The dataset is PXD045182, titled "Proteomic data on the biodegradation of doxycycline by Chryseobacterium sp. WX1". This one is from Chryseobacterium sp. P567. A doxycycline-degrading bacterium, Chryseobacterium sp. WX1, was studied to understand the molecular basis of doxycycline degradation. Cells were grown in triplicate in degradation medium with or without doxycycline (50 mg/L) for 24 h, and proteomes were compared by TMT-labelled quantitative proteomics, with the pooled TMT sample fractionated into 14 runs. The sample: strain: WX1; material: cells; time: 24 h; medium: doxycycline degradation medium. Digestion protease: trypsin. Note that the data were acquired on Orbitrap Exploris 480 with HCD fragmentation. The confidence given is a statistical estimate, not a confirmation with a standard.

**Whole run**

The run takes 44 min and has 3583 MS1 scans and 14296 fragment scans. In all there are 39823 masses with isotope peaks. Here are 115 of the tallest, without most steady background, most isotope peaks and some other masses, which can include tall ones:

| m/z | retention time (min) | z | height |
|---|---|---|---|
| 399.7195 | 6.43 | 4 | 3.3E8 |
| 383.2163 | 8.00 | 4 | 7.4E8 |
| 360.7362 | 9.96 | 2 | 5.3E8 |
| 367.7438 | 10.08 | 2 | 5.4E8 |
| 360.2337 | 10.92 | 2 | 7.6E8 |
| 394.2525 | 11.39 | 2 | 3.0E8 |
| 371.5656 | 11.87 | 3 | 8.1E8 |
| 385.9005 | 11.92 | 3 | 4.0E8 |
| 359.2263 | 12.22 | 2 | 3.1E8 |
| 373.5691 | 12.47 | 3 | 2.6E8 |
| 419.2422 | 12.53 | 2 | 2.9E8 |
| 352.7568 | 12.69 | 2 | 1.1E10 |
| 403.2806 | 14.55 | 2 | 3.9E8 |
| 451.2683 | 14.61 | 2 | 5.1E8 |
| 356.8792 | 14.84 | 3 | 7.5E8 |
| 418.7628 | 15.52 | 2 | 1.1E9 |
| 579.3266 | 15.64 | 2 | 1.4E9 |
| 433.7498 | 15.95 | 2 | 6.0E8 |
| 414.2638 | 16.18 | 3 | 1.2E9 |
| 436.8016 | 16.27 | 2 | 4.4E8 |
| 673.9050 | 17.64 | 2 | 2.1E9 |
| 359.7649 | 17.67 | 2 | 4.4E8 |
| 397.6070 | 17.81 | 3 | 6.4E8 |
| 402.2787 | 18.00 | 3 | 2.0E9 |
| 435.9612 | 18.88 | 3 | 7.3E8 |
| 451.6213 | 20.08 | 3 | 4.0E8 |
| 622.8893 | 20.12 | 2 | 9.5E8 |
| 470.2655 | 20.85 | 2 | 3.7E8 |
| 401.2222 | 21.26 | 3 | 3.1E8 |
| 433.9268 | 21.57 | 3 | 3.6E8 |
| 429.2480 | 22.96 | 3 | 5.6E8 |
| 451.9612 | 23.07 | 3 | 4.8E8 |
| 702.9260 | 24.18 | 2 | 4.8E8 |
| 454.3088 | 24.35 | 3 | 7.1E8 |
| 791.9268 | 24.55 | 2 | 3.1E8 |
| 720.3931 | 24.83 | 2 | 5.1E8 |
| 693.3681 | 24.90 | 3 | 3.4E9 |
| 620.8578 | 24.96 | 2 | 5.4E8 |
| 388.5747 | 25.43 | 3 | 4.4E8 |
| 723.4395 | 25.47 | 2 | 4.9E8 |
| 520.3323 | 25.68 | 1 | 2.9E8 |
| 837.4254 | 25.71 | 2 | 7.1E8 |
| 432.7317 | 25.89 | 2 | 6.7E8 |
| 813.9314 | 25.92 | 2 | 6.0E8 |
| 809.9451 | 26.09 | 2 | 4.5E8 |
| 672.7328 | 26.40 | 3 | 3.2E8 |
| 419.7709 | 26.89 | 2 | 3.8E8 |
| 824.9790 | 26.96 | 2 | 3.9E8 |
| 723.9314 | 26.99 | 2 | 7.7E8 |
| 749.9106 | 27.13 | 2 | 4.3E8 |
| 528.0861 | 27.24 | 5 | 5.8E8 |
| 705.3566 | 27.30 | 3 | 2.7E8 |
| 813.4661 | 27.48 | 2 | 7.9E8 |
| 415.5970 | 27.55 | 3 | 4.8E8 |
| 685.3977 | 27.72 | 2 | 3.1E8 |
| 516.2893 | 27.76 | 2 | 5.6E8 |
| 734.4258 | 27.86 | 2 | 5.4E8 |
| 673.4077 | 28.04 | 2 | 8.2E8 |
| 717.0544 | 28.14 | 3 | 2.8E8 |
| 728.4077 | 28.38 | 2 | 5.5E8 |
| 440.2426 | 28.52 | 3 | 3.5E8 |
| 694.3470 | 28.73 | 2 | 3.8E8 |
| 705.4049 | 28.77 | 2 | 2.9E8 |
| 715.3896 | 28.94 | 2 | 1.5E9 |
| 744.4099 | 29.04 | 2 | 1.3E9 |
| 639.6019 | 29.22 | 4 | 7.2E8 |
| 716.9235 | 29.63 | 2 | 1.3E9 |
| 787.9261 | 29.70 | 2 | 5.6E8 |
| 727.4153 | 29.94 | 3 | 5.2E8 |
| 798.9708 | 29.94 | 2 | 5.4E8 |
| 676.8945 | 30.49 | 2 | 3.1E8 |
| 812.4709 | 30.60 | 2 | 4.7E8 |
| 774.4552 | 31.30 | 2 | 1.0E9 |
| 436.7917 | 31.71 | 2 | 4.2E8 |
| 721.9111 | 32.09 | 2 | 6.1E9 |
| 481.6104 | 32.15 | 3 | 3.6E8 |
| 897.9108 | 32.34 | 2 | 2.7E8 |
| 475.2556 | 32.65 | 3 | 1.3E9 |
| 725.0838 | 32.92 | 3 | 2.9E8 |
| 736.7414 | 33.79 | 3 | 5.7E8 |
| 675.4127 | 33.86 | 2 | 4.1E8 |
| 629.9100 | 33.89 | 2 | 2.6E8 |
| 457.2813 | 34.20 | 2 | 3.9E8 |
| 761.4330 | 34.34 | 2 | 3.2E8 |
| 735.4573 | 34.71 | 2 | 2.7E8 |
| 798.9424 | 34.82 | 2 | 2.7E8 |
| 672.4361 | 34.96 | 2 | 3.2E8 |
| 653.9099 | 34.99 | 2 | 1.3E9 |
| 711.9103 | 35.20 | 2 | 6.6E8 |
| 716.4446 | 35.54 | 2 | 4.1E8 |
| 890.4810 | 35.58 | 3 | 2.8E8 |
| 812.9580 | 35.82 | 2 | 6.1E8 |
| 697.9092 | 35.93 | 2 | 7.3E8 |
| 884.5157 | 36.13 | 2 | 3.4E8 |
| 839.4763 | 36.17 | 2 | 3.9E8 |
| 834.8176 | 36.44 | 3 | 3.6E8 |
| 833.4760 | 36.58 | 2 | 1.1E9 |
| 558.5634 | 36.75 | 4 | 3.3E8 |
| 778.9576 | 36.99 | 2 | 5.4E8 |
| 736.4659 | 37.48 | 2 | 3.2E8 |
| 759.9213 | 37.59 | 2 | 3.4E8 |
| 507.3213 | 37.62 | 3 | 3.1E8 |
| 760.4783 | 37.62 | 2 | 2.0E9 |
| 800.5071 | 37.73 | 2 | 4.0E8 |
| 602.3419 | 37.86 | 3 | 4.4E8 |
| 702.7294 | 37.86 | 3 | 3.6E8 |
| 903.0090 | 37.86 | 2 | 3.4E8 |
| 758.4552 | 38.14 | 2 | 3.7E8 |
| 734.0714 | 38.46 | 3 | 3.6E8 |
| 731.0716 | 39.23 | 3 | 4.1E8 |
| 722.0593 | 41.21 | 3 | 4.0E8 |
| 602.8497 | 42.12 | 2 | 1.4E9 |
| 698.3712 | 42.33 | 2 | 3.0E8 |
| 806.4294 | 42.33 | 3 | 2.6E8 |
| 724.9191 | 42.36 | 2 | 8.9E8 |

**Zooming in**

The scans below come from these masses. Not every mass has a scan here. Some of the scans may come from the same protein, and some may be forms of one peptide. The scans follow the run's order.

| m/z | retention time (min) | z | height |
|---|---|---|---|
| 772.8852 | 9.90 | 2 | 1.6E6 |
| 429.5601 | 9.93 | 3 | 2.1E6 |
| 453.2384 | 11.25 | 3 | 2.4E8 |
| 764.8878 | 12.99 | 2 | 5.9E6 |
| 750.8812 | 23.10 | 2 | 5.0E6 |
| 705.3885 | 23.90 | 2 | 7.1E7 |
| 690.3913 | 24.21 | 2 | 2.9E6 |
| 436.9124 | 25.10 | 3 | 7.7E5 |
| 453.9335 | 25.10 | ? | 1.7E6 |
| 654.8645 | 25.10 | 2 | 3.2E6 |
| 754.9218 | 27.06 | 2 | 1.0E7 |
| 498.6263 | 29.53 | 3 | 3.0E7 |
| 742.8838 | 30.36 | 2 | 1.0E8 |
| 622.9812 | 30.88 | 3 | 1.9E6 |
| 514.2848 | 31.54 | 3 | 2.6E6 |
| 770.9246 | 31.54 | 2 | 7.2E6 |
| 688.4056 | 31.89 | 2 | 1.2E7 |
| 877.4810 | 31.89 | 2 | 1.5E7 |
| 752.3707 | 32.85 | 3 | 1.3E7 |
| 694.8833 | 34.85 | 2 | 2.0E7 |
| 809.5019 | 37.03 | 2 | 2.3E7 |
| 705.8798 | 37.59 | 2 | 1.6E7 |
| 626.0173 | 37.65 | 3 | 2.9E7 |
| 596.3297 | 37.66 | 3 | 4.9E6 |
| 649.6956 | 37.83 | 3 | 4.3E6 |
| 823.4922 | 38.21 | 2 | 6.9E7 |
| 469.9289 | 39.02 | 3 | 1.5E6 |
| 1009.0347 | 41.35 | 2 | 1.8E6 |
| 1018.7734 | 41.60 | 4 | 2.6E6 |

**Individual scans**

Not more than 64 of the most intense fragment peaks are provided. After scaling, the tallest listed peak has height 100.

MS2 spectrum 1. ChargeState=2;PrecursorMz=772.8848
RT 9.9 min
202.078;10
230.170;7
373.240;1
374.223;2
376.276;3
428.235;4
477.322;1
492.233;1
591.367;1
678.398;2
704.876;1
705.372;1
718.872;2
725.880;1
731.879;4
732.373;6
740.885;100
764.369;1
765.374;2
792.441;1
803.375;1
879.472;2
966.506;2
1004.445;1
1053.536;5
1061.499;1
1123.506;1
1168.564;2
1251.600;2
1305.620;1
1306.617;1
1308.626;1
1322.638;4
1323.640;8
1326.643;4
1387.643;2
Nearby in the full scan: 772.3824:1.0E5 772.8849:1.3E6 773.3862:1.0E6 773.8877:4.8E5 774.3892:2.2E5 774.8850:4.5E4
Matched peaks:
- 376.28: y1
- 477.32: y2
- 591.37: y3
- 678.40: y4
- 792.44: y5
- 879.47: y6
- 966.51: y7
- 1053.54: y8
- 1168.56: y9
- 492.23: b2
- 428.24: b2-CH4SO
- 803.38: b6-CH4SO
- 1004.45: b8-CH4SO
- 740.89: parent-CH4SO++
- 764.37: parent-NH3++
- 230.17: tag ion
Leading candidate: [TMT6plex]-M[Oxidation]DSSSNSNTK[TMT6plex]
How sure: high, 90%
From: LUD domain-containing protein (EG352_16255, A0AAD1DWH1, Chryseobacterium indologenes)

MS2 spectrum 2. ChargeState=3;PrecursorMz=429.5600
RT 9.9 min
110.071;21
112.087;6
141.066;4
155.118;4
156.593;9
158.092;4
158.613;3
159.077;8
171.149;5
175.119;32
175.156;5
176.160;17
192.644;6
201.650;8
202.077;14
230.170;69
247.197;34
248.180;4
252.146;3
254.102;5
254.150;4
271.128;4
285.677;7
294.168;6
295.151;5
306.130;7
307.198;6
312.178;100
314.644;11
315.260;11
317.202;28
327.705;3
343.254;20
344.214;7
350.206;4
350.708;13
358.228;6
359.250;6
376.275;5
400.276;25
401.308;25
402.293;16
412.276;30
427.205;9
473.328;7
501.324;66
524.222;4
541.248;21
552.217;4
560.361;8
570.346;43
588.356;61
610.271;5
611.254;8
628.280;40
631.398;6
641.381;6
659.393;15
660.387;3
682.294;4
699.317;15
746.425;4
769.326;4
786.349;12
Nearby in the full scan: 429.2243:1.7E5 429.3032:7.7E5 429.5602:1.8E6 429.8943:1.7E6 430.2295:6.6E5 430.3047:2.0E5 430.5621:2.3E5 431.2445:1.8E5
Matched peaks:
- 175.12: y1
- 312.18: y2
- 156.59: y2++
- 427.21: y3
- 541.25: y4
- 271.13: y4++
- 628.28: y5
- 314.64: y5++
- 699.32: y6
- 786.35: y7
- 317.20: b1
- 501.32: b3
- 588.36: b4
- 659.39: b5
- 746.43: b6
- 158.09: y1-NH3
- 294.17: y2-H2O
- 295.15: y2-NH3
- 524.22: y4-NH3
- 610.27: y5-H2O
- 611.25: y5-NH3
- 306.13: y5-NH3++
- 682.29: y6-NH3
- 769.33: y7-NH3
- 412.28: b2-H2O
- 570.35: b4-H2O
- 641.38: b5-H2O
- 402.29: a2
- 473.33: a3
- 560.36: a4
- 631.40: a5
- 141.07: int(AS-H2O)
- 159.08: int(AS)
- 110.07: imm(H)
- 112.09: imm(R-NH3)
- 230.17: tag ion
Leading candidate: [TMT6plex]-SIASASNDHR
How sure: very high, 99%
From: Glutamine synthetase type III (EU348_18090, A0A411DRI2, Chryseobacterium indologenes)

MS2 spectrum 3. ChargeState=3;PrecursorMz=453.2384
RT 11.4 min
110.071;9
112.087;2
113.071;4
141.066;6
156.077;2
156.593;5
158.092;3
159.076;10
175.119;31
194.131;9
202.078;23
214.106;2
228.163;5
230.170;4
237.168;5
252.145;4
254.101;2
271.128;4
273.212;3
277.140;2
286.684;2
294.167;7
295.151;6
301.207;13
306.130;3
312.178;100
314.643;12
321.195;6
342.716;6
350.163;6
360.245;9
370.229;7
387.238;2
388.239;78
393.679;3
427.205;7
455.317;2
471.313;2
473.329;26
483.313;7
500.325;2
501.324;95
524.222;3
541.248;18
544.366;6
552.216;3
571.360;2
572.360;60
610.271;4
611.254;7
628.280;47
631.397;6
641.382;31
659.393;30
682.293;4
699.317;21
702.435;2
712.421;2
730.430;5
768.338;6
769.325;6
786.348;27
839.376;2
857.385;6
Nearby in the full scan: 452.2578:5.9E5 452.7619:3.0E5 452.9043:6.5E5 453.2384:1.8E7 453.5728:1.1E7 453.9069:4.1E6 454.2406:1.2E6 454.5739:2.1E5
Relative to scan 2, the neutral mass is about 71.04 Da heavier. The peaks in common include scan 2's y2++, y3, y4, y4++, y5, y5++, y6 and y7. Shifted by that mass: scan 2's b1 to 388.24 (b2 here), b3 to 572.36 (b4 here), b4 to 659.39 (b5 here), b5 to 730.43 (b6 here).
Matched peaks:
- 175.12: y1
- 312.18: y2
- 156.59: y2++
- 427.21: y3
- 214.11: y3++
- 541.25: y4
- 271.13: y4++
- 628.28: y5
- 314.64: y5++
- 699.32: y6
- 350.16: y6++
- 786.35: y7
- 393.68: y7++
- 857.39: y8
- 301.21: b1
- 388.24: b2
- 501.32: b3
- 572.36: b4
- 659.39: b5
- 730.43: b6
- 158.09: y1-NH3
- 294.17: y2-H2O
- 295.15: y2-NH3
- 524.22: y4-NH3
- 610.27: y5-H2O
- 611.25: y5-NH3
- 306.13: y5-NH3++
- 682.29: y6-NH3
- 768.34: y7-H2O
- 769.33: y7-NH3
- 839.38: y8-H2O
- 370.23: b2-H2O
- 483.31: b3-H2O
- 641.38: b5-H2O
- 712.42: b6-H2O
- 273.21: a1
- 360.25: a2
- 473.33: a3
- 544.37: a4
- 631.40: a5
- 702.44: a6
- 141.07: int(AS-H2O)
- 159.08: int(AS)
- 110.07: imm(H)
- 112.09: imm(R-NH3)
- 230.17: tag ion
Leading candidate: [TMT6plex]-ASIASASNDHR
How sure: very high, 99%
From: Glutamine synthetase type III (EU348_18090, A0A411DRI2, Chryseobacterium indologenes)

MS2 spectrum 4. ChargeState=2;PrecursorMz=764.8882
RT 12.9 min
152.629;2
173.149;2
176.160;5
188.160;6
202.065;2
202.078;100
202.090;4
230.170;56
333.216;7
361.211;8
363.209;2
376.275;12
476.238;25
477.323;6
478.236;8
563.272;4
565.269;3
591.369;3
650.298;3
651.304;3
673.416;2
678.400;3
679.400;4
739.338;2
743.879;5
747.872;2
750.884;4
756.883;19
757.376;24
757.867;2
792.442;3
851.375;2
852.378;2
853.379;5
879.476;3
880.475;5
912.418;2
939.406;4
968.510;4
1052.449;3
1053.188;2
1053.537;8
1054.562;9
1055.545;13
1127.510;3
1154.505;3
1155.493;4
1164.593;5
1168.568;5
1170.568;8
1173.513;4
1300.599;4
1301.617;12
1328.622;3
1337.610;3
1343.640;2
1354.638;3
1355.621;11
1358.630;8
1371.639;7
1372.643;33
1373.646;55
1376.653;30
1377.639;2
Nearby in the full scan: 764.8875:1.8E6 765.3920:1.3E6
Compared with scan 1, this peptide measures about 15.99 Da lighter. The peaks in common include that scan's y1, y2, y3, y4, y5, y6, y8 and y9. Shifted by that mass: scan 1's b2 to 476.24.
Matched peaks:
- 376.28: y1
- 477.32: y2
- 591.37: y3
- 678.40: y4
- 792.44: y5
- 879.48: y6
- 1053.54: y8
- 1168.57: y9
- 361.21: b1
- 476.24: b2
- 563.27: b3
- 650.30: b4
- 851.38: b6
- 1052.45: b8
- 333.22: a1
- 230.17: tag ion
- 852.38: b6 isotope
Leading candidate: [TMT6plex]-MDSSSNSNTK[TMT6plex]
How sure: very high, 99%
From: LUD domain-containing protein (EG352_16255, A0AAD1DWH1, Chryseobacterium indologenes)

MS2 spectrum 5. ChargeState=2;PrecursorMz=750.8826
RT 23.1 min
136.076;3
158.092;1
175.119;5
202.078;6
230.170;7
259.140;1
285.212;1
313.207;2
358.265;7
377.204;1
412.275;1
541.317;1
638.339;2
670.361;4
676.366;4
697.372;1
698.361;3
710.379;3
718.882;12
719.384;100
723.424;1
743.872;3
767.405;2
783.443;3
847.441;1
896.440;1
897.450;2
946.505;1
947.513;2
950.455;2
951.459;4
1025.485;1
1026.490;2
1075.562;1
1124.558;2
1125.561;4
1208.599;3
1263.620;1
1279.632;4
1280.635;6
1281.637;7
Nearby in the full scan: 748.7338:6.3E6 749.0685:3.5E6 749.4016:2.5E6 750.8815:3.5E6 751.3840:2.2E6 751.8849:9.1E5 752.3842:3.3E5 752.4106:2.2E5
Matched peaks:
- 175.12: y1
- 767.41: y6
- 896.44: y7
- 1025.49: y8
- 1124.56: y9
- 377.20: b1
- 847.44: b5
- 158.09: y1-NH3
- 259.14: y2-NH3
- 412.28: b2-CH4SO
- 541.32: b3-CH4SO
- 670.36: b4-CH4SO
- 783.44: b5-CH4SO
- 946.51: b6-CH4SO
- 718.88: parent-CH4SO++
- 136.08: imm(Y)
- 230.17: tag ion
Leading candidate: [TMT6plex]-M[Oxidation]VEEIYQSTR
How sure: high, 90%
From: a variant or close relative of Tryptophanase (EG352_14245, A0A3G5YXF0, Chryseobacterium indologenes)

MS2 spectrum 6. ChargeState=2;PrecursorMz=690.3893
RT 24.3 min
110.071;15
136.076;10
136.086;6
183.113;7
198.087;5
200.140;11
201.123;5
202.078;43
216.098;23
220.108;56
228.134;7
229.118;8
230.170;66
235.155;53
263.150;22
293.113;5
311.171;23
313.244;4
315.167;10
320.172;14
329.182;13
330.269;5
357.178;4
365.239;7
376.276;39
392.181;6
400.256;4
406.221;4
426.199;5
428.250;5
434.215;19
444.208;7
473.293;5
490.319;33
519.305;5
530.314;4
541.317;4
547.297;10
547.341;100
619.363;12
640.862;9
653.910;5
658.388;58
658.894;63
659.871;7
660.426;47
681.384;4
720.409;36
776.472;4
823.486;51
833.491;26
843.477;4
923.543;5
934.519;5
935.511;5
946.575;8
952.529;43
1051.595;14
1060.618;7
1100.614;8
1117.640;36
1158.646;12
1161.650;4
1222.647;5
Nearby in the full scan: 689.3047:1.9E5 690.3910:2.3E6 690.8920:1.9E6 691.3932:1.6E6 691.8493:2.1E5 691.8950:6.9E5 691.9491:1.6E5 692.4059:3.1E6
Matched peaks:
- 376.28: y1
- 490.32: y2
- 547.34: y3
- 660.43: y4
- 823.49: y5
- 952.53: y6
- 1051.60: y7
- 201.12: b2
- 329.18: b3
- 428.25: b4
- 473.29: y2-NH3
- 530.31: y3-NH3
- 934.52: y6-H2O
- 935.51: y6-NH3
- 1161.65: y8-H2O
- 183.11: b2-H2O
- 311.17: b3-H2O
- 400.26: a4
- 681.38: parent-H2O++
- 315.17: int(SQV)
- 357.18: int(QVE)
- 392.18: int(VEY)
- 444.21: int(SQVE)
- 136.08: imm(Y)
- 230.17: tag ion
Leading candidate: ISQVEYLGNK[TMT6plex]
How sure: very high, 99%
From: Tryptophanase (EG352_14245, A0A3G5YXF0, Chryseobacterium indologenes)

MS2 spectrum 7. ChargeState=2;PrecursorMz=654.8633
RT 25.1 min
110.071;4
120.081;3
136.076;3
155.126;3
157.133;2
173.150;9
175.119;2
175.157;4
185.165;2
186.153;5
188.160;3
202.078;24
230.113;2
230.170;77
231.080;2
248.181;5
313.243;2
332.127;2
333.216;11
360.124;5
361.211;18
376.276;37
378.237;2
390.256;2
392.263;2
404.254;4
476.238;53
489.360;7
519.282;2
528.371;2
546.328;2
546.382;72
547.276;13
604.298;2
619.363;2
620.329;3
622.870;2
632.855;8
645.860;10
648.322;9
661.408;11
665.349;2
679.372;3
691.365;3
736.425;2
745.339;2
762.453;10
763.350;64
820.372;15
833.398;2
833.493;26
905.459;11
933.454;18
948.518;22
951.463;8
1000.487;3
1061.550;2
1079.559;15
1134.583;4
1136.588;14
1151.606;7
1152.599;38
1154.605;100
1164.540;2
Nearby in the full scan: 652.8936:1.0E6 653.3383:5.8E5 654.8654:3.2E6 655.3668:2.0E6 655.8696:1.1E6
Matched peaks:
- 376.28: y1
- 489.36: y2
- 546.38: y3
- 661.41: y4
- 762.45: y5
- 833.49: y6
- 948.52: y7
- 361.21: b1
- 476.24: b2
- 547.28: b3
- 648.32: b4
- 763.35: b5
- 820.37: b6
- 933.45: b7
- 528.37: y3-H2O
- 745.34: b5-H2O
- 333.22: a1
- 519.28: a3
- 620.33: a4
- 905.46: a7
- 645.86: parent-H2O++
- 230.17: tag ion
Leading candidate: [TMT6plex]-MDATDGLK[TMT6plex]
How sure: very high, 99%
From: ATP synthase subunit beta (atpD, A0A411DN17, Chryseobacterium indologenes)

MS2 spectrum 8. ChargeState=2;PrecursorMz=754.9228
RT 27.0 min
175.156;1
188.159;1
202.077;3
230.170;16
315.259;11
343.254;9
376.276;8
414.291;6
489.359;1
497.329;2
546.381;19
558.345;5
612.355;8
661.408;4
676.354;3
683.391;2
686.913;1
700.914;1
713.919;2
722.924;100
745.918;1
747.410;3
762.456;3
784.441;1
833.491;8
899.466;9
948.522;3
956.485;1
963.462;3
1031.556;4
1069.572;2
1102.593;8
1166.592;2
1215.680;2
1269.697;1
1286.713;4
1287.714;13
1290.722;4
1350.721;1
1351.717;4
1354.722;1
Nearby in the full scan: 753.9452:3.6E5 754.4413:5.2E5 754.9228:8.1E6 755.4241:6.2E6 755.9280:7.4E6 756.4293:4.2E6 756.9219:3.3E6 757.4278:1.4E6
Against scan 7, this peptide measures about 200.12 Da heavier. Shared peaks include that scan's y1, y2, y3, y4, y5, y6 and y7. Shifted by that mass: that scan's b2 to 676.35 (b4 here), b5 to 963.46 (b7 here).
Matched peaks:
- 376.28: y1
- 489.36: y2
- 546.38: y3
- 661.41: y4
- 762.46: y5
- 833.49: y6
- 948.52: y7
- 1166.59: y9
- 343.25: b1
- 414.29: b2
- 676.35: b4
- 963.46: b7
- 1031.56: y8-CH4SO
- 1102.59: y9-CH4SO
- 497.33: b3-CH4SO
- 612.36: b4-CH4SO
- 683.39: b5-CH4SO
- 784.44: b6-CH4SO
- 899.47: b7-CH4SO
- 956.49: b8-CH4SO
- 1069.57: b9-CH4SO
- 315.26: a1
- 722.92: parent-CH4SO++
- 745.92: parent-H2O++
- 230.17: tag ion
Leading candidate: [TMT6plex]-IAM[Oxidation]DATDGLK[TMT6plex]
How sure: very high, 99%
From: ATP synthase subunit beta (atpD, A0A411DN17, Chryseobacterium indologenes)

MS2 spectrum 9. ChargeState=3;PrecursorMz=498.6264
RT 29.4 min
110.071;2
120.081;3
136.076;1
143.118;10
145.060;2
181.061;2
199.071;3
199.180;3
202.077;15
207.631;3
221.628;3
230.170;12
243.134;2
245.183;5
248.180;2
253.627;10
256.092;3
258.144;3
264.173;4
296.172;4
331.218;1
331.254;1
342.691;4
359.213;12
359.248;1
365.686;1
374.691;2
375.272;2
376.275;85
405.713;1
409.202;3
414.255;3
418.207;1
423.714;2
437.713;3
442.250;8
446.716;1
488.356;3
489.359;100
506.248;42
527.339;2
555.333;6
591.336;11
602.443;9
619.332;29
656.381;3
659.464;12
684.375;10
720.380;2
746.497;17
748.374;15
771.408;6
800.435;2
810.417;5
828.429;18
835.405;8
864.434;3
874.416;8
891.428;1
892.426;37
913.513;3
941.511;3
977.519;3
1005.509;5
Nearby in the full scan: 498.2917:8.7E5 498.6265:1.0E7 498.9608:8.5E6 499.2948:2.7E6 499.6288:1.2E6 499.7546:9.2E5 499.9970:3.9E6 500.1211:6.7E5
Matched peaks:
- 376.28: y1
- 489.36: y2
- 245.18: y2++
- 602.44: y3
- 659.46: y4
- 746.50: y5
- 359.21: b1
- 506.25: b2
- 619.33: b3
- 748.37: b4
- 835.41: b5
- 892.43: b6
- 1005.51: b7
- 359.25: y1-NH3
- 442.25: b2-CH4SO
- 555.33: b3-CH4SO
- 684.38: b4-CH4SO
- 771.41: b5-CH4SO
- 828.43: b6-CH4SO
- 874.42: b6-H2O
- 941.51: b7-CH4SO
- 331.22: a1
- 591.34: a3
- 720.38: a4
- 864.43: a6
- 977.52: a7
- 145.06: int(SG)
- 243.13: int(LE)
- 258.14: int(SGI)
- 230.17: tag ion
Leading candidate: [TMT6plex]-EM[Oxidation]LESGIIK[TMT6plex]
How sure: very high, 99%
From: ATP synthase subunit beta (atpD, A0A411DN17, Chryseobacterium indologenes)

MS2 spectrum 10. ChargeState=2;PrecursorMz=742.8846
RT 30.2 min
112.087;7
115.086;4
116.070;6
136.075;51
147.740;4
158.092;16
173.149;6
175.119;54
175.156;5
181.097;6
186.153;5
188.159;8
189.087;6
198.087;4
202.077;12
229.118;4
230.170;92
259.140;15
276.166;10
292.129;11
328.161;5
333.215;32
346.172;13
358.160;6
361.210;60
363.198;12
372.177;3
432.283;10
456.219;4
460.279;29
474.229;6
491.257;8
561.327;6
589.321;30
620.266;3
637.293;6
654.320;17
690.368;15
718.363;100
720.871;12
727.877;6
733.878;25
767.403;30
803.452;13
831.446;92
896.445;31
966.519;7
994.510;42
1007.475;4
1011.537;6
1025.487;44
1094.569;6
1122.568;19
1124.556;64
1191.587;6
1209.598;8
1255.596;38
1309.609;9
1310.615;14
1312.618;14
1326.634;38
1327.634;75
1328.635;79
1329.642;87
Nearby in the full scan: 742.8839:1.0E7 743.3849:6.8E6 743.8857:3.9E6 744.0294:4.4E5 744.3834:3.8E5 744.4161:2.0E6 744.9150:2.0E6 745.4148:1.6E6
Against scan 5, the neutral mass is about 16.00 Da lighter. The peaks in common include that scan's y1, y6, y7, y8 and y9. Shifted by that mass: that scan's b1 to 361.21, b5 to 831.45.
Matched peaks:
- 175.12: y1
- 276.17: y2
- 363.20: y3
- 491.26: y4
- 654.32: y5
- 767.40: y6
- 896.45: y7
- 1025.49: y8
- 1124.56: y9
- 361.21: b1
- 460.28: b2
- 589.32: b3
- 718.36: b4
- 831.45: b5
- 994.51: b6
- 1122.57: b7
- 1209.60: b8
- 158.09: y1-NH3
- 259.14: y2-NH3
- 346.17: y3-NH3
- 474.23: y4-NH3
- 637.29: y5-NH3
- 1007.48: y8-H2O
- 1191.59: b8-H2O
- 333.22: a1
- 432.28: a2
- 561.33: a3
- 690.37: a4
- 803.45: a5
- 966.52: a6
- 1094.57: a7
- 733.88: parent-H2O++
- 189.09: int(ST)
- 229.12: int(VE)
- 292.13: int(YQ)
- 358.16: int(VEE)
- 372.18: int(EEI)
- 112.09: imm(R-NH3)
- 136.08: imm(Y)
- 230.17: tag ion
Leading candidate: [TMT6plex]-MVEEIYQSTR
How sure: very high, 99%
From: a variant or close relative of Tryptophanase (EG352_14245, A0A3G5YXF0, Chryseobacterium indologenes)

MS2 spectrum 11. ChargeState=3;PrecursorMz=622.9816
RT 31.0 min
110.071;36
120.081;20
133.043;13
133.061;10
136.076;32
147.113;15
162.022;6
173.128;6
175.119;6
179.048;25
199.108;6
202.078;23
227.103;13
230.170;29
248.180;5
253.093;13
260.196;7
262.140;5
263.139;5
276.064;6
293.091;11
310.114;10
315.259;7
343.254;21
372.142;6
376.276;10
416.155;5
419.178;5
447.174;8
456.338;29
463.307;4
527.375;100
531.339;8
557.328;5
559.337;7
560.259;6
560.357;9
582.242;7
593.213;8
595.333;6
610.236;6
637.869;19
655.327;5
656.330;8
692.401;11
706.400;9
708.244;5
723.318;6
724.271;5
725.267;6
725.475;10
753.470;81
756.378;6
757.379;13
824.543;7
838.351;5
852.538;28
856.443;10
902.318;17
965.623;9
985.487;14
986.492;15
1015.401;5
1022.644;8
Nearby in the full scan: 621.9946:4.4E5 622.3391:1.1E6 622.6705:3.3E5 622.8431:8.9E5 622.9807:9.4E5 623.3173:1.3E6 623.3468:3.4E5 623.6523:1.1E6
Matched peaks:
- 179.05: y1
- 293.09: y2
- 593.21: y4
- 708.24: y5
- 902.32: y7
- 1015.40: y8
- 343.25: b1
- 456.34: b2
- 527.38: b3
- 753.47: b5
- 852.54: b6
- 965.62: b7
- 1022.64: b8
- 637.87: b10++
- 706.40: b11++
- 276.06: y2-NH3
- 315.26: a1
- 725.48: a5
- 824.54: a6
- 199.11: int(PE-CO)
- 227.10: int(PE)
- 253.09: int(HD)
- 310.11: int(GHD)
- 416.16: int(DHY)
- 447.17: int(GHDH)
- 110.07: imm(H)
- 133.04: imm(C(cam))
- 136.08: imm(Y)
- 230.17: tag ion
Leading candidate: [TMT6plex]-ILAPEVIGHDHYNC[Carbamidomethyl]
How sure: very high, 99%
From: ATP synthase subunit beta (atpD, A0A411DN17, Chryseobacterium indologenes)

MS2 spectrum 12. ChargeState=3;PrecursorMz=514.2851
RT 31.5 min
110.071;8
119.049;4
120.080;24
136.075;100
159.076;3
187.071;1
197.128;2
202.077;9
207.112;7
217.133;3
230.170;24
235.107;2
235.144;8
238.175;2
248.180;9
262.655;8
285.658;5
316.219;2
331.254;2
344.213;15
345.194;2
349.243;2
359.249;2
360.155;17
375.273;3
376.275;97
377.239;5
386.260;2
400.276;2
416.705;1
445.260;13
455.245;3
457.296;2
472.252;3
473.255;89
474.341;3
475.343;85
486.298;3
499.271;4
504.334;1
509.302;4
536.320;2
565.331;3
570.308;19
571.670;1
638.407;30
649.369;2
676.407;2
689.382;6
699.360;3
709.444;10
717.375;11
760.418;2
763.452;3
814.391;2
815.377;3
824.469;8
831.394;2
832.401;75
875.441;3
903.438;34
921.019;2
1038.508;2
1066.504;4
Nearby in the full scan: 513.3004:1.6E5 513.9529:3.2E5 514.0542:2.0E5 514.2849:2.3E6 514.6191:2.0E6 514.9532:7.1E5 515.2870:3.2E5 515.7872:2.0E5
Matched peaks:
- 376.28: y1
- 475.34: y2
- 238.18: y2++
- 638.41: y3
- 709.44: y4
- 824.47: y5
- 344.21: b1
- 473.26: b2
- 570.31: b3
- 717.38: b4
- 832.40: b5
- 903.44: b6
- 1066.50: b7
- 359.25: y1-NH3
- 455.25: b2-H2O
- 699.36: b4-H2O
- 814.39: b5-H2O
- 815.38: b5-NH3
- 316.22: a1
- 445.26: a2
- 689.38: a4
- 875.44: a6
- 1038.51: a7
- 159.08: int(DA-CO)
- 187.07: int(DA)
- 207.11: int(AY-CO)
- 235.11: int(AY)
- 360.16: int(PFD)
- 120.08: imm(F)
- 136.08: imm(Y)
- 230.17: tag ion
Leading candidate: [TMT6plex]-NEPFDAYVK[TMT6plex]
How sure: very high, 99%
From: Alpha/beta hydrolase (EU348_16190, A0A411DQH1, Chryseobacterium indologenes)

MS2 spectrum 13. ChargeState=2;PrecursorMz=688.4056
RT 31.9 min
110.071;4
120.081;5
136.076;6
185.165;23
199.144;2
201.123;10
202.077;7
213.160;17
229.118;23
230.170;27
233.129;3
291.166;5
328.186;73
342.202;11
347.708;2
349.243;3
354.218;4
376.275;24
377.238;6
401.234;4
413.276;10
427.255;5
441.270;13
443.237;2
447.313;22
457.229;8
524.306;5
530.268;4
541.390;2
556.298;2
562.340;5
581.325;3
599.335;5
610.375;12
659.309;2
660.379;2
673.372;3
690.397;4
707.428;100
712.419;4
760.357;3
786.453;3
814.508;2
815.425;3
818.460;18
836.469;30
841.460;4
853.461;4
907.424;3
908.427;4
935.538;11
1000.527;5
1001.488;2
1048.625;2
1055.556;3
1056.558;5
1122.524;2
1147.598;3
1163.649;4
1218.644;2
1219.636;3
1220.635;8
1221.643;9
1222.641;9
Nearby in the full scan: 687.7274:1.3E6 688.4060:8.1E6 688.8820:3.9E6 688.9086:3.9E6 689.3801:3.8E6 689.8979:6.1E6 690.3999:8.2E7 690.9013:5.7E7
Matched peaks:
- 376.28: y1
- 447.31: y2
- 610.38: y3
- 707.43: y4
- 836.47: y5
- 935.54: y6
- 1048.63: y7
- 1163.65: y8
- 213.16: b2
- 328.19: b3
- 441.27: b4
- 1000.53: b9
- 690.40: y4-NH3
- 818.46: y5-H2O
- 185.17: a2
- 413.28: a4
- 201.12: int(ID-CO)
- 229.12: int(ID)
- 342.20: int(IDL)
- 457.23: int(DLVE)
- 136.08: imm(Y)
- 230.17: tag ion
Leading candidate: VIDLVEPYAK[TMT6plex]
How sure: very high, 99%
From: ATP synthase subunit beta (atpD, A0A411DN17, Chryseobacterium indologenes)

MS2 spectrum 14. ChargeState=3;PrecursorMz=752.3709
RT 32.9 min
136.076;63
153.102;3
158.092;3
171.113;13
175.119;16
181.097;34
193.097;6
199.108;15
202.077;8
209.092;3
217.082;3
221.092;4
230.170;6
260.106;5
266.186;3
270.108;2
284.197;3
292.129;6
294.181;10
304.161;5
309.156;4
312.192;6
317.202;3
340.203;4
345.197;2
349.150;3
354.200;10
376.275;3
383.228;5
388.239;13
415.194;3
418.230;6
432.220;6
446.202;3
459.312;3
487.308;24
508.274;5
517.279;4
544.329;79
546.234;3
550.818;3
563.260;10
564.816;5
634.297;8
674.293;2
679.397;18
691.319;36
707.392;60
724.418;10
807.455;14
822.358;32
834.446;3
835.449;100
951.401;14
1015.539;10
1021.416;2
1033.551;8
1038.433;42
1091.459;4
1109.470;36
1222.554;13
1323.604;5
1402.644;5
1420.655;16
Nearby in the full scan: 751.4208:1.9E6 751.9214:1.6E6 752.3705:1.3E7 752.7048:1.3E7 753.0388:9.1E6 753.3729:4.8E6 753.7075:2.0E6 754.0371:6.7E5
Matched peaks:
- 175.12: y1
- 304.16: y2
- 432.22: y3
- 563.26: y4
- 634.30: y5
- 691.32: y6
- 822.36: y7
- 951.40: y8
- 1038.43: y9
- 1109.47: y10
- 1222.55: y11
- 1323.60: y12
- 1420.66: y13
- 317.20: b1
- 388.24: b2
- 487.31: b3
- 544.33: b4
- 707.39: b5
- 835.45: b6
- 1033.55: b8
- 158.09: y1-NH3
- 415.19: y3-NH3
- 546.23: y4-NH3
- 674.29: y6-NH3
- 1021.42: y9-NH3
- 1091.46: y10-H2O
- 1402.64: y13-H2O
- 1015.54: b8-H2O
- 459.31: a3
- 679.40: a5
- 807.46: a6
- 171.11: int(AV)
- 181.10: int(PT-H2O)
- 193.10: int(GY-CO)
- 199.11: int(PT)
- 217.08: int(SE)
- 221.09: int(GY)
- 260.11: int(MQ)
- 292.13: int(YQ)
- 294.18: int(PTL-H2O)
- 312.19: int(PTL)
- 349.15: int(GYQ)
- 383.23: int(PTLA)
- 446.20: int(GYQP)
- 136.08: imm(Y)
- 230.17: tag ion
Leading candidate: [TMT6plex]-SAVGYQPTLASEMGAMQER
How sure: very high, 99%
From: ATP synthase subunit beta (atpD, A0A411DN17, Chryseobacterium indologenes)

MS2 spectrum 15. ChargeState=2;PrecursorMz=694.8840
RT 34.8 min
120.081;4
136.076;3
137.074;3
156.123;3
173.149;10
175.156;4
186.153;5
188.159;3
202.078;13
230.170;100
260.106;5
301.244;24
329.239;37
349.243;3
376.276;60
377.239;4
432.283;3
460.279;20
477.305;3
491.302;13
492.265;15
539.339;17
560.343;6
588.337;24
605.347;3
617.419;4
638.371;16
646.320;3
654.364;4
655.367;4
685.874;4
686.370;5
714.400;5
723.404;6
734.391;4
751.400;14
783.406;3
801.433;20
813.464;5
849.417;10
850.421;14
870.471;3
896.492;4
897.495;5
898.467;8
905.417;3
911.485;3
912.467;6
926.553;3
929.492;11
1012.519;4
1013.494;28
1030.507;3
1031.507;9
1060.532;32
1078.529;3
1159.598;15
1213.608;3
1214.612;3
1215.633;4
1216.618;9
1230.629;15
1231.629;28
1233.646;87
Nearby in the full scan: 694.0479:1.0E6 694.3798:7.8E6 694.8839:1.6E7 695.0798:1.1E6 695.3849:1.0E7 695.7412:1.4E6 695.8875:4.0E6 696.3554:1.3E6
Matched peaks:
- 376.28: y1
- 491.30: y2
- 638.37: y3
- 801.43: y4
- 929.49: y5
- 1060.53: y6
- 329.24: b1
- 460.28: b2
- 588.34: b3
- 751.40: b4
- 898.47: b5
- 1013.49: b6
- 911.49: y5-H2O
- 912.47: y5-NH3
- 301.24: a1
- 432.28: a2
- 560.34: a3
- 723.40: a4
- 870.47: a5
- 685.87: parent-H2O++
- 686.37: parent-NH3++
- 260.11: int(MQ)
- 120.08: imm(F)
- 136.08: imm(Y)
- 230.17: tag ion
Leading candidate: [TMT6plex]-VMQYFDK[TMT6plex]
How sure: very high, 99%
From: Glutamine synthetase type III (EU348_18090, A0A411DRI2, Chryseobacterium indologenes)

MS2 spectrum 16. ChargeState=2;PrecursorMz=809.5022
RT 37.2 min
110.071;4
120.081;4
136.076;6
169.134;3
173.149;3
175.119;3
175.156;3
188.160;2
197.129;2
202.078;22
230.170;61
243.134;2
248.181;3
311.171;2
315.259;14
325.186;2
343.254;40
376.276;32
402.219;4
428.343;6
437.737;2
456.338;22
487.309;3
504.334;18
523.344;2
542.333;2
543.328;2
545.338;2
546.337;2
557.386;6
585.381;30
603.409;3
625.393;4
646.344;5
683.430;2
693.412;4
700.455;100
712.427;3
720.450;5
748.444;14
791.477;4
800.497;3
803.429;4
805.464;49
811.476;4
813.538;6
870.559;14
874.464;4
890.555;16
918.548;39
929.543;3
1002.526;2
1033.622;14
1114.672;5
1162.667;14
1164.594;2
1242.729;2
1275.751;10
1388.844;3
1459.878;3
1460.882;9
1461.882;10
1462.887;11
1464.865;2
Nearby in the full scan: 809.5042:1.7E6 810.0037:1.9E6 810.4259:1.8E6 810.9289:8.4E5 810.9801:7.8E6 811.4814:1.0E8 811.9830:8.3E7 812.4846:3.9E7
Matched peaks:
- 376.28: y1
- 504.33: y2
- 700.46: y4
- 813.54: y5
- 870.56: y6
- 1033.62: y7
- 1162.67: y8
- 1275.75: y9
- 343.25: b1
- 456.34: b2
- 585.38: b3
- 748.44: b4
- 805.46: b5
- 918.55: b6
- 1114.67: b8
- 1242.73: b9
- 487.31: y2-NH3
- 683.43: y4-NH3
- 315.26: a1
- 428.34: a2
- 557.39: a3
- 720.45: a4
- 890.56: a6
- 800.50: parent-H2O++
- 169.13: int(PV-CO)
- 197.13: int(PV)
- 243.13: int(IE)
- 325.19: int(PVQ)
- 136.08: imm(Y)
- 230.17: tag ion
Leading candidate: [TMT6plex]-LIEYGIPVQK[TMT6plex]
How sure: very high, 99%
From: Tryptophanase (EG352_14245, A0A3G5YXF0, Chryseobacterium indologenes)

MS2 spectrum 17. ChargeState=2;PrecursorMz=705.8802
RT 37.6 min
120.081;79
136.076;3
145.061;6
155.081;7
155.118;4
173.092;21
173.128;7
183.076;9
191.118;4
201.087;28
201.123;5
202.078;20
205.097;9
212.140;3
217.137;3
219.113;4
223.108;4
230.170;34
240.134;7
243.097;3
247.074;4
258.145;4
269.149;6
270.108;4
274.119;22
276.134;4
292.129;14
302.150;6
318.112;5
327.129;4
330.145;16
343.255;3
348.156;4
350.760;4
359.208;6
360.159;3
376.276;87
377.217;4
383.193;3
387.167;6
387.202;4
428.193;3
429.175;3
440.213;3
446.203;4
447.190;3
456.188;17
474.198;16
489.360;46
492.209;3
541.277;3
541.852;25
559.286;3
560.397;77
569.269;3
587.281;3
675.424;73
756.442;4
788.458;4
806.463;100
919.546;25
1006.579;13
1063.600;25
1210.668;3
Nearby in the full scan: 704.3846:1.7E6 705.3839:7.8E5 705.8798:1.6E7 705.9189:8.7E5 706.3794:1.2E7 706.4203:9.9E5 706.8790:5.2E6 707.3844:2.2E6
Matched peaks:
- 376.28: y1
- 489.36: y2
- 560.40: y3
- 675.42: y4
- 806.46: y5
- 919.55: y6
- 1006.58: y7
- 1063.60: y8
- 1210.67: y9
- 201.09: b2
- 348.16: b3
- 492.21: b5
- 788.46: y5-H2O
- 183.08: b2-H2O
- 330.15: b3-H2O
- 387.17: b4-H2O
- 474.20: b5-H2O
- 587.28: b6-H2O
- 173.09: a2
- 145.06: int(GS)
- 173.13: int(SI-CO)
- 191.12: int(AF-CO)
- 201.12: int(SI)
- 205.10: int(FG)
- 219.11: int(AF)
- 240.13: int(GSI-H2O)
- 247.07: int(MD)
- 258.15: int(GSI)
- 274.12: int(FGS-H2O)
- 276.13: int(AFG)
- 292.13: int(FGS)
- 318.11: int(MDA)
- 360.16: int(IMD)
- 447.19: int(SIMD)
- 120.08: imm(F)
- 230.17: tag ion
Leading candidate: EAFGSIMDAIK[TMT6plex]
How sure: very high, 99%
From: Glutamine synthetase type III (EU348_18090, A0A411DRI2, Chryseobacterium indologenes)

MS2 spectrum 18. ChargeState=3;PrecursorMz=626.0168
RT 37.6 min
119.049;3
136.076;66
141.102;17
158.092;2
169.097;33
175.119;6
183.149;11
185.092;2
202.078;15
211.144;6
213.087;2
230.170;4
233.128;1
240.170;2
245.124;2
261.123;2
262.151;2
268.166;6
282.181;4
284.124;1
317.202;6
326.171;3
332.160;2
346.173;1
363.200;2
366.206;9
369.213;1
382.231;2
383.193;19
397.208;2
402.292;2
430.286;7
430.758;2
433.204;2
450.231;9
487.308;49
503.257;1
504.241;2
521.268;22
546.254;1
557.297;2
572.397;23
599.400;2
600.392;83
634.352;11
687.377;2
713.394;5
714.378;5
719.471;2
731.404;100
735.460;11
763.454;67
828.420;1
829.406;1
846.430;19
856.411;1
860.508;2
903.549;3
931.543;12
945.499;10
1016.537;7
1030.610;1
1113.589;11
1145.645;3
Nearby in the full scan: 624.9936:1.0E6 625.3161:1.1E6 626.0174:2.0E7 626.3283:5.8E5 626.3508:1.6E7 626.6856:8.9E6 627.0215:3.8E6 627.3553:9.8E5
Matched peaks:
- 175.12: y1
- 262.15: y2
- 363.20: y3
- 450.23: y4
- 521.27: y5
- 634.35: y6
- 731.40: y7
- 366.21: y7++
- 846.43: y8
- 945.50: y9
- 1016.54: y10
- 1113.59: y11
- 557.30: y11++
- 317.20: b1
- 430.29: b2
- 487.31: b3
- 600.39: b4
- 763.45: b5
- 860.51: b6
- 931.54: b7
- 1030.61: b8
- 1145.65: b9
- 158.09: y1-NH3
- 245.12: y2-NH3
- 346.17: y3-NH3
- 433.20: y4-NH3
- 503.26: y5-H2O
- 504.24: y5-NH3
- 713.39: y7-H2O
- 714.38: y7-NH3
- 828.42: y8-H2O
- 829.41: y8-NH3
- 402.29: a2
- 572.40: a4
- 735.46: a5
- 903.55: a7
- 141.10: int(PA-CO)
- 169.10: int(PA)
- 183.15: int(PL-CO)
- 185.09: int(DP-CO)
- 211.14: int(PL)
- 213.09: int(DP)
- 233.13: int(YP-CO)
- 261.12: int(YP)
- 268.17: int(PAV)
- 282.18: int(PLA)
- 326.17: int(DPL)
- 332.16: int(YPA)
- 369.21: int(PLAS)
- 383.19: int(PAVD)
- 397.21: int(DPLA)
- 136.08: imm(Y)
- 230.17: tag ion
Leading candidate: [TMT6plex]-SLGIYPAVDPLASTSR
How sure: very high, 99%
From: ATP synthase subunit beta (atpD, A0A411DN17, Chryseobacterium indologenes)

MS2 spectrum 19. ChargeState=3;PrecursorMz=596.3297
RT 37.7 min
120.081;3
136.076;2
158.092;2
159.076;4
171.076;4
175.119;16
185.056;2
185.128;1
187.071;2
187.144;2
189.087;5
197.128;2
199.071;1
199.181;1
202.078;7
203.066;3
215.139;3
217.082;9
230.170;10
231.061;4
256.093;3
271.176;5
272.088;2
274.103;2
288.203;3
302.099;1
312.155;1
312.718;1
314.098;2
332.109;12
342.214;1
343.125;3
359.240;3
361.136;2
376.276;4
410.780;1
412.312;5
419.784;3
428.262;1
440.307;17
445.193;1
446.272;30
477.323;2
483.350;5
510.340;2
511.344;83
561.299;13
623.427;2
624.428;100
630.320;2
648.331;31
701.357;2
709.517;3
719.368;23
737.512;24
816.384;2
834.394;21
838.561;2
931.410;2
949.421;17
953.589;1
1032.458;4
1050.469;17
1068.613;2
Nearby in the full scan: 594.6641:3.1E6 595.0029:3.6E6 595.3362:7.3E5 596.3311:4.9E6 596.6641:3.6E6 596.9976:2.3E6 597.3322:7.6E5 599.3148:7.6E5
Matched peaks:
- 175.12: y1
- 288.20: y2
- 359.24: y3
- 446.27: y4
- 561.30: y5
- 648.33: y6
- 719.37: y7
- 834.39: y8
- 949.42: y9
- 1050.47: y10
- 440.31: b2
- 511.34: b3
- 624.43: b4
- 737.51: b5
- 838.56: b6
- 953.59: b7
- 1068.61: b8
- 158.09: y1-NH3
- 271.18: y2-NH3
- 342.21: y3-NH3
- 428.26: y4-H2O
- 630.32: y6-H2O
- 701.36: y7-H2O
- 816.38: y8-H2O
- 931.41: y9-H2O
- 1032.46: y10-H2O
- 412.31: a2
- 483.35: a3
- 709.52: a5
- 159.08: int(AS)
- 185.06: int(SD-H2O)
- 185.13: int(IA)
- 187.07: int(DA)
- 187.14: int(IT-CO)
- 189.09: int(TD-CO)
- 197.13: int(IT-H2O)
- 199.07: int(TD-H2O)
- 203.07: int(SD)
- 215.14: int(IT)
- 217.08: int(TD)
- 231.06: int(DD)
- 256.09: int(DAS-H2O)
- 274.10: int(DAS)
- 302.10: int(DDA)
- 314.10: int(TDD-H2O)
- 332.11: int(TDD)
- 361.14: int(ASDS)
- 445.19: int(ITDD)
- 230.17: tag ion
Leading candidate: [TMT6plex]-PIALITDDASDSALR
How sure: very high, 99%
From: HD domain-containing protein (EU348_04480, A0A411DJA6, Chryseobacterium indologenes)

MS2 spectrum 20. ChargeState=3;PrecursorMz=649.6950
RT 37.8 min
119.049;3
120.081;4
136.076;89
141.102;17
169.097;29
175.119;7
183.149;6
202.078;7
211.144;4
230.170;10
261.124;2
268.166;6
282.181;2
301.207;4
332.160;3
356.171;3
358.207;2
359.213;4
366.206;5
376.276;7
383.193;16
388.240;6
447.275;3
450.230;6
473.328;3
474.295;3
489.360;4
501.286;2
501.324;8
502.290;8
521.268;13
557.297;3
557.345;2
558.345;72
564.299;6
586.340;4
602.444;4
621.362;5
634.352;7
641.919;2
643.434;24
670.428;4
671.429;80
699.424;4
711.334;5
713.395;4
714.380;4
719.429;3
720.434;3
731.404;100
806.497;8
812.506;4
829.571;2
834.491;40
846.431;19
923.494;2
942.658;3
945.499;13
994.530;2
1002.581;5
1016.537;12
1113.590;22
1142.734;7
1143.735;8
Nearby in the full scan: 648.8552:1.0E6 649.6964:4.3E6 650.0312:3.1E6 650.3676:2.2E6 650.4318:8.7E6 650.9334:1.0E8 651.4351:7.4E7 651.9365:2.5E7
Relative to scan 18, the neutral mass is about 71.03 Da heavier. The peaks in common include that scan's y6, y7, y7++, y8, y9, y10, y11 and y11++. Moved by the same mass: that scan's b1 to 388.24 (b2 here), b2 to 501.32 (b3 here), b3 to 558.35 (b4 here), b4 to 671.43 (b5 here), b5 to 834.49 (b6 here).
Matched peaks:
- 175.12: y1
- 450.23: y4
- 521.27: y5
- 634.35: y6
- 731.40: y7
- 366.21: y7++
- 846.43: y8
- 945.50: y9
- 1016.54: y10
- 1113.59: y11
- 557.30: y11++
- 301.21: b1
- 388.24: b2
- 501.32: b3
- 558.35: b4
- 671.43: b5
- 834.49: b6
- 1002.58: b8
- 713.40: y7-H2O
- 714.38: y7-NH3
- 473.33: a3
- 643.43: a5
- 806.50: a6
- 141.10: int(PA-CO)
- 169.10: int(PA)
- 183.15: int(PL-CO)
- 211.14: int(PL)
- 261.12: int(YP)
- 268.17: int(PAV)
- 282.18: int(PLA)
- 332.16: int(YPA)
- 383.19: int(PAVD)
- 136.08: imm(Y)
- 230.17: tag ion
Leading candidate: [TMT6plex]-ASLGIYPAVDPLASTSR
How sure: very high, 99%
From: ATP synthase subunit beta (atpD, A0A411DN17, Chryseobacterium indologenes)

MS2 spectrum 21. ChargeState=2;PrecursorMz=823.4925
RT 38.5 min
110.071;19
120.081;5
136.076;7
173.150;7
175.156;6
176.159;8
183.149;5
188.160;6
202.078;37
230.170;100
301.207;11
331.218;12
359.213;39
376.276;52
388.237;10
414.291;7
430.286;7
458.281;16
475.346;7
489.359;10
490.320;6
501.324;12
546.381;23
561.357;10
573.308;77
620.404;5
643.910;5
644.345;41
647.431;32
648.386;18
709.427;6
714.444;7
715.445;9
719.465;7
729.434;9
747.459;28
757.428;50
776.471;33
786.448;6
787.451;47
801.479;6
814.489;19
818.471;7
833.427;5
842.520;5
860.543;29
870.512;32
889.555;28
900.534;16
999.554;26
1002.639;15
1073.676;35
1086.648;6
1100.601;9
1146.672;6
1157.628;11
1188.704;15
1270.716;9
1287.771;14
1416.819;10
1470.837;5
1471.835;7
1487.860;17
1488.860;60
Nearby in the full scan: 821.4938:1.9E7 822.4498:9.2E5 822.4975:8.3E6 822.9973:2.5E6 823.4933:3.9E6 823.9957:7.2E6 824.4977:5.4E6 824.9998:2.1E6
Matched peaks:
- 376.28: y1
- 489.36: y2
- 546.38: y3
- 647.43: y4
- 776.47: y5
- 889.56: y6
- 1002.64: y7
- 1073.68: y8
- 1188.70: y9
- 1287.77: y10
- 359.21: b1
- 458.28: b2
- 573.31: b3
- 644.35: b4
- 757.43: b5
- 870.51: b6
- 999.55: b7
- 1100.60: b8
- 1157.63: b9
- 1270.72: b10
- 331.22: a1
- 430.29: a2
- 729.43: a5
- 842.52: a6
- 814.49: parent-H2O++
- 230.17: tag ion
Leading candidate: [TMT6plex]-EVDALIETGLK[TMT6plex]
How sure: very high, 99%
From: Glutamine synthetase type III (EU348_18090, A0A411DRI2, Chryseobacterium indologenes)

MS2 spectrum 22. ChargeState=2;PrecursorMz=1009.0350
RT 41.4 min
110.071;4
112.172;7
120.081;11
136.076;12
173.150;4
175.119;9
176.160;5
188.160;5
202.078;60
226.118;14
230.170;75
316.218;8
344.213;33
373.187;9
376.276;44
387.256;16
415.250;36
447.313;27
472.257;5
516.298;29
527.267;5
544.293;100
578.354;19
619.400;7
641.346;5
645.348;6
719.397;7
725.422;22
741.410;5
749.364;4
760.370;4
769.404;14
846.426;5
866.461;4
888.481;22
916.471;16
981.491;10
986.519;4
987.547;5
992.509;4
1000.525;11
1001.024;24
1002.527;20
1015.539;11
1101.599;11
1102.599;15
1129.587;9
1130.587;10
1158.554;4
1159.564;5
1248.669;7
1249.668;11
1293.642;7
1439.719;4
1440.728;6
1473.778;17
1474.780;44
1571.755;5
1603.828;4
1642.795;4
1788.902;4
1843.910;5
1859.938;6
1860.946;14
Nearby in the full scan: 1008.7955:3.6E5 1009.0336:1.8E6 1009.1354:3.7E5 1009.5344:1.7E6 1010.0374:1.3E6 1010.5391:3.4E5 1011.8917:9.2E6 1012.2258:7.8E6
Matched peaks:
- 376.28: y1
- 447.31: y2
- 578.35: y3
- 725.42: y4
- 888.48: y5
- 1002.53: y6
- 1101.60: y7
- 1248.67: y8
- 1473.78: y10
- 344.21: b1
- 415.25: b2
- 544.29: b3
- 641.35: b4
- 769.40: b5
- 916.47: b6
- 1015.54: b7
- 1129.59: b8
- 1439.72: b10
- 527.27: b3-NH3
- 316.22: a1
- 387.26: a2
- 516.30: a3
- 741.41: a5
- 987.55: a7
- 1000.53: parent-NH3++
- 226.12: int(PQ)
- 373.19: int(PQF)
- 472.26: int(PQFV)
- 749.36: int(PQFVNY)
- 120.08: imm(F)
- 136.08: imm(Y)
- 230.17: tag ion
- 1001.02: parent-NH3++ isotope
- 1102.60: y7 isotope
- 1130.59: b8 isotope
- 1440.73: b10 isotope
Leading candidate: [TMT6plex]-NAEPQFVNYFMAK[TMT6plex]
How sure: very high, 99%
From: Right-handed parallel beta-helix repeat-containing protein (EU348_01505, A0A411DHS1, Chryseobacterium indologenes)

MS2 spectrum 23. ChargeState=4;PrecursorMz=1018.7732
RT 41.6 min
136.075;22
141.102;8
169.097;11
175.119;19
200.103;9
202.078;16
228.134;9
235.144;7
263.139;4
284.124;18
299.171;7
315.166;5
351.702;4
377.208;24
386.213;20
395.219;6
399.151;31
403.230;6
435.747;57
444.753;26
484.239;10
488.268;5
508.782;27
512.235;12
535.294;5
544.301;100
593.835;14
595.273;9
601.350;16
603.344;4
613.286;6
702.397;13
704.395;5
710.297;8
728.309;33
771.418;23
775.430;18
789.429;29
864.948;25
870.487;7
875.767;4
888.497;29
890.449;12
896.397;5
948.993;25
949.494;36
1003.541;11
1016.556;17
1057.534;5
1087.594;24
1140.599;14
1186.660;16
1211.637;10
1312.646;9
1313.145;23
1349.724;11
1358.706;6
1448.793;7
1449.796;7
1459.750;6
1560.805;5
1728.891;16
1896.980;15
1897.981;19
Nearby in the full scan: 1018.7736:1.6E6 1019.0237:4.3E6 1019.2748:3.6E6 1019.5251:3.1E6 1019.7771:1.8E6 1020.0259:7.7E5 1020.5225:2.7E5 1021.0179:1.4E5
Matched peaks:
- 175.12: y1
- 403.23: y3
- 603.34: y5
- 704.40: y6
- 775.43: y7
- 890.45: y8
- 1003.54: y9
- 1140.60: y10
- 1211.64: y11
- 1358.71: y12
- 1459.75: y13
- 1560.81: y14
- 1728.89: y16
- 864.95: y16++
- 1896.98: y18
- 948.99: y18++
- 1312.65: y25++
- 488.27: b3
- 601.35: b4
- 702.40: b5
- 789.43: b6
- 888.50: b7
- 1016.56: b8
- 1087.59: b9
- 1186.66: b10
- 1349.72: b11
- 1448.79: b12
- 771.42: b6-H2O
- 870.49: b7-H2O
- 141.10: int(PA-CO)
- 169.10: int(PA)
- 200.10: int(QA)
- 228.13: int(VQ)
- 235.14: int(VY-CO)
- 263.14: int(VY)
- 284.12: int(PAD)
- 299.17: int(VQA)
- 315.17: int(SVQ)
- 399.15: int(PADD)
- 512.24: int(PADDL)
- 613.29: int(PADDLT)
- 136.08: imm(Y)
- 949.49: y18++ isotope
- 1313.15: y25++ isotope
- 1449.80: b12 isotope
- 1897.98: y18 isotope
Leading candidate: [TMT6plex]-NGSITSVQAVYVPADDLTDPAPATTFAHLDATTVLDR
How sure: very high, 99%
From: ATP synthase subunit beta (atpD, A0A411DN17, Chryseobacterium indologenes)

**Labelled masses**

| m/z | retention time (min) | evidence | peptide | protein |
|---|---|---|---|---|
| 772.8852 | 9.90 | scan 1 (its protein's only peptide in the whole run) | [TMT6plex]-M[Oxidation]DSSSNSNTK[TMT6plex] | LUD domain-containing protein (A0AAD1DWH1) (rests on one peptide) |
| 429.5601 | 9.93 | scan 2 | [TMT6plex]-SIASASNDHR | Glutamine synthetase type III (A0A411DRI2) |
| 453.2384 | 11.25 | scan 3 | [TMT6plex]-ASIASASNDHR | Glutamine synthetase type III (A0A411DRI2) |
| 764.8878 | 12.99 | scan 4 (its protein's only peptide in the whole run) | [TMT6plex]-MDSSSNSNTK[TMT6plex] | LUD domain-containing protein (A0AAD1DWH1) (rests on one peptide) |
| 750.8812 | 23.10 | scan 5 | [TMT6plex]-M[Oxidation]VEEIYQSTR | a variant or close relative of Tryptophanase (A0A3G5YXF0) |
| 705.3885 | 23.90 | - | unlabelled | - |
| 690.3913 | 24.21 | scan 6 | ISQVEYLGNK[TMT6plex] | Tryptophanase (A0A3G5YXF0) |
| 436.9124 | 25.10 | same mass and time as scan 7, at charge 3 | [TMT6plex]-MDATDGLK[TMT6plex] | atpD |
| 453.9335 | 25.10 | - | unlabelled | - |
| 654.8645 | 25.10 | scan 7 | [TMT6plex]-MDATDGLK[TMT6plex] | atpD |
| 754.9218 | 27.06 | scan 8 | [TMT6plex]-IAM[Oxidation]DATDGLK[TMT6plex] | atpD |
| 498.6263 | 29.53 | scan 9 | [TMT6plex]-EM[Oxidation]LESGIIK[TMT6plex] | atpD |
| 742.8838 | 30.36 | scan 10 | [TMT6plex]-MVEEIYQSTR | a variant or close relative of Tryptophanase (A0A3G5YXF0) |
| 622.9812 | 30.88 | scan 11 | [TMT6plex]-ILAPEVIGHDHYNC[Carbamidomethyl] | atpD |
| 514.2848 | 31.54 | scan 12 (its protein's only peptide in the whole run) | [TMT6plex]-NEPFDAYVK[TMT6plex] | Alpha/beta hydrolase (A0A411DQH1) (rests on one peptide) |
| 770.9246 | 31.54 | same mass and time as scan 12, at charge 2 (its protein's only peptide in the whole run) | [TMT6plex]-NEPFDAYVK[TMT6plex] | Alpha/beta hydrolase (A0A411DQH1) (rests on one peptide) |
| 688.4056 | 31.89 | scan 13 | VIDLVEPYAK[TMT6plex] | atpD |
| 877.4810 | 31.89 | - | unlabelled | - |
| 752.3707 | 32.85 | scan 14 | [TMT6plex]-SAVGYQPTLASEMGAMQER | atpD |
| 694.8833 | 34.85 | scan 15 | [TMT6plex]-VMQYFDK[TMT6plex] | Glutamine synthetase type III (A0A411DRI2) |
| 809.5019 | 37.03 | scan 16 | [TMT6plex]-LIEYGIPVQK[TMT6plex] | Tryptophanase (A0A3G5YXF0) |
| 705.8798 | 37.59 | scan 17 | EAFGSIMDAIK[TMT6plex] | Glutamine synthetase type III (A0A411DRI2) |
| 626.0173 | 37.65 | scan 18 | [TMT6plex]-SLGIYPAVDPLASTSR | atpD |
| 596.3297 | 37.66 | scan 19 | [TMT6plex]-PIALITDDASDSALR | HD domain-containing protein (A0A411DJA6) |
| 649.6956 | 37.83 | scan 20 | [TMT6plex]-ASLGIYPAVDPLASTSR | atpD |
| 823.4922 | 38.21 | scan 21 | [TMT6plex]-EVDALIETGLK[TMT6plex] | Glutamine synthetase type III (A0A411DRI2) |
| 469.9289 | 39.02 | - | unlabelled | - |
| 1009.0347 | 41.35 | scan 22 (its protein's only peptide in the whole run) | [TMT6plex]-NAEPQFVNYFMAK[TMT6plex] | Right-handed parallel beta-helix repeat-containing protein (A0A411DHS1) (rests on one peptide) |
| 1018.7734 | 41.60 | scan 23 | [TMT6plex]-NGSITSVQAVYVPADDLTDPAPATTFAHLDATTVLDR | atpD |

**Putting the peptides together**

- Scans 2, 3, 15, 17 and 21: 5 peptides of Glutamine synthetase type III (EU348_18090, A0A411DRI2, Chryseobacterium indologenes). These scans cover residues 50-60, 199-205, 390-400 and 505-515 of its 731 residues.
- Scans 5, 6, 10 and 16: 3 peptides of Tryptophanase (EG352_14245, A0A3G5YXF0, Chryseobacterium indologenes) or of its close relatives.
- Scans 7, 8, 9, 11, 13, 14, 18, 20 and 23: 9 peptides of ATP synthase subunit beta (atpD, A0A411DN17, Chryseobacterium indologenes). These scans cover residues 60-69, 138-147, 198-206, 301-319, 325-361 and 364-394 of its 502 residues.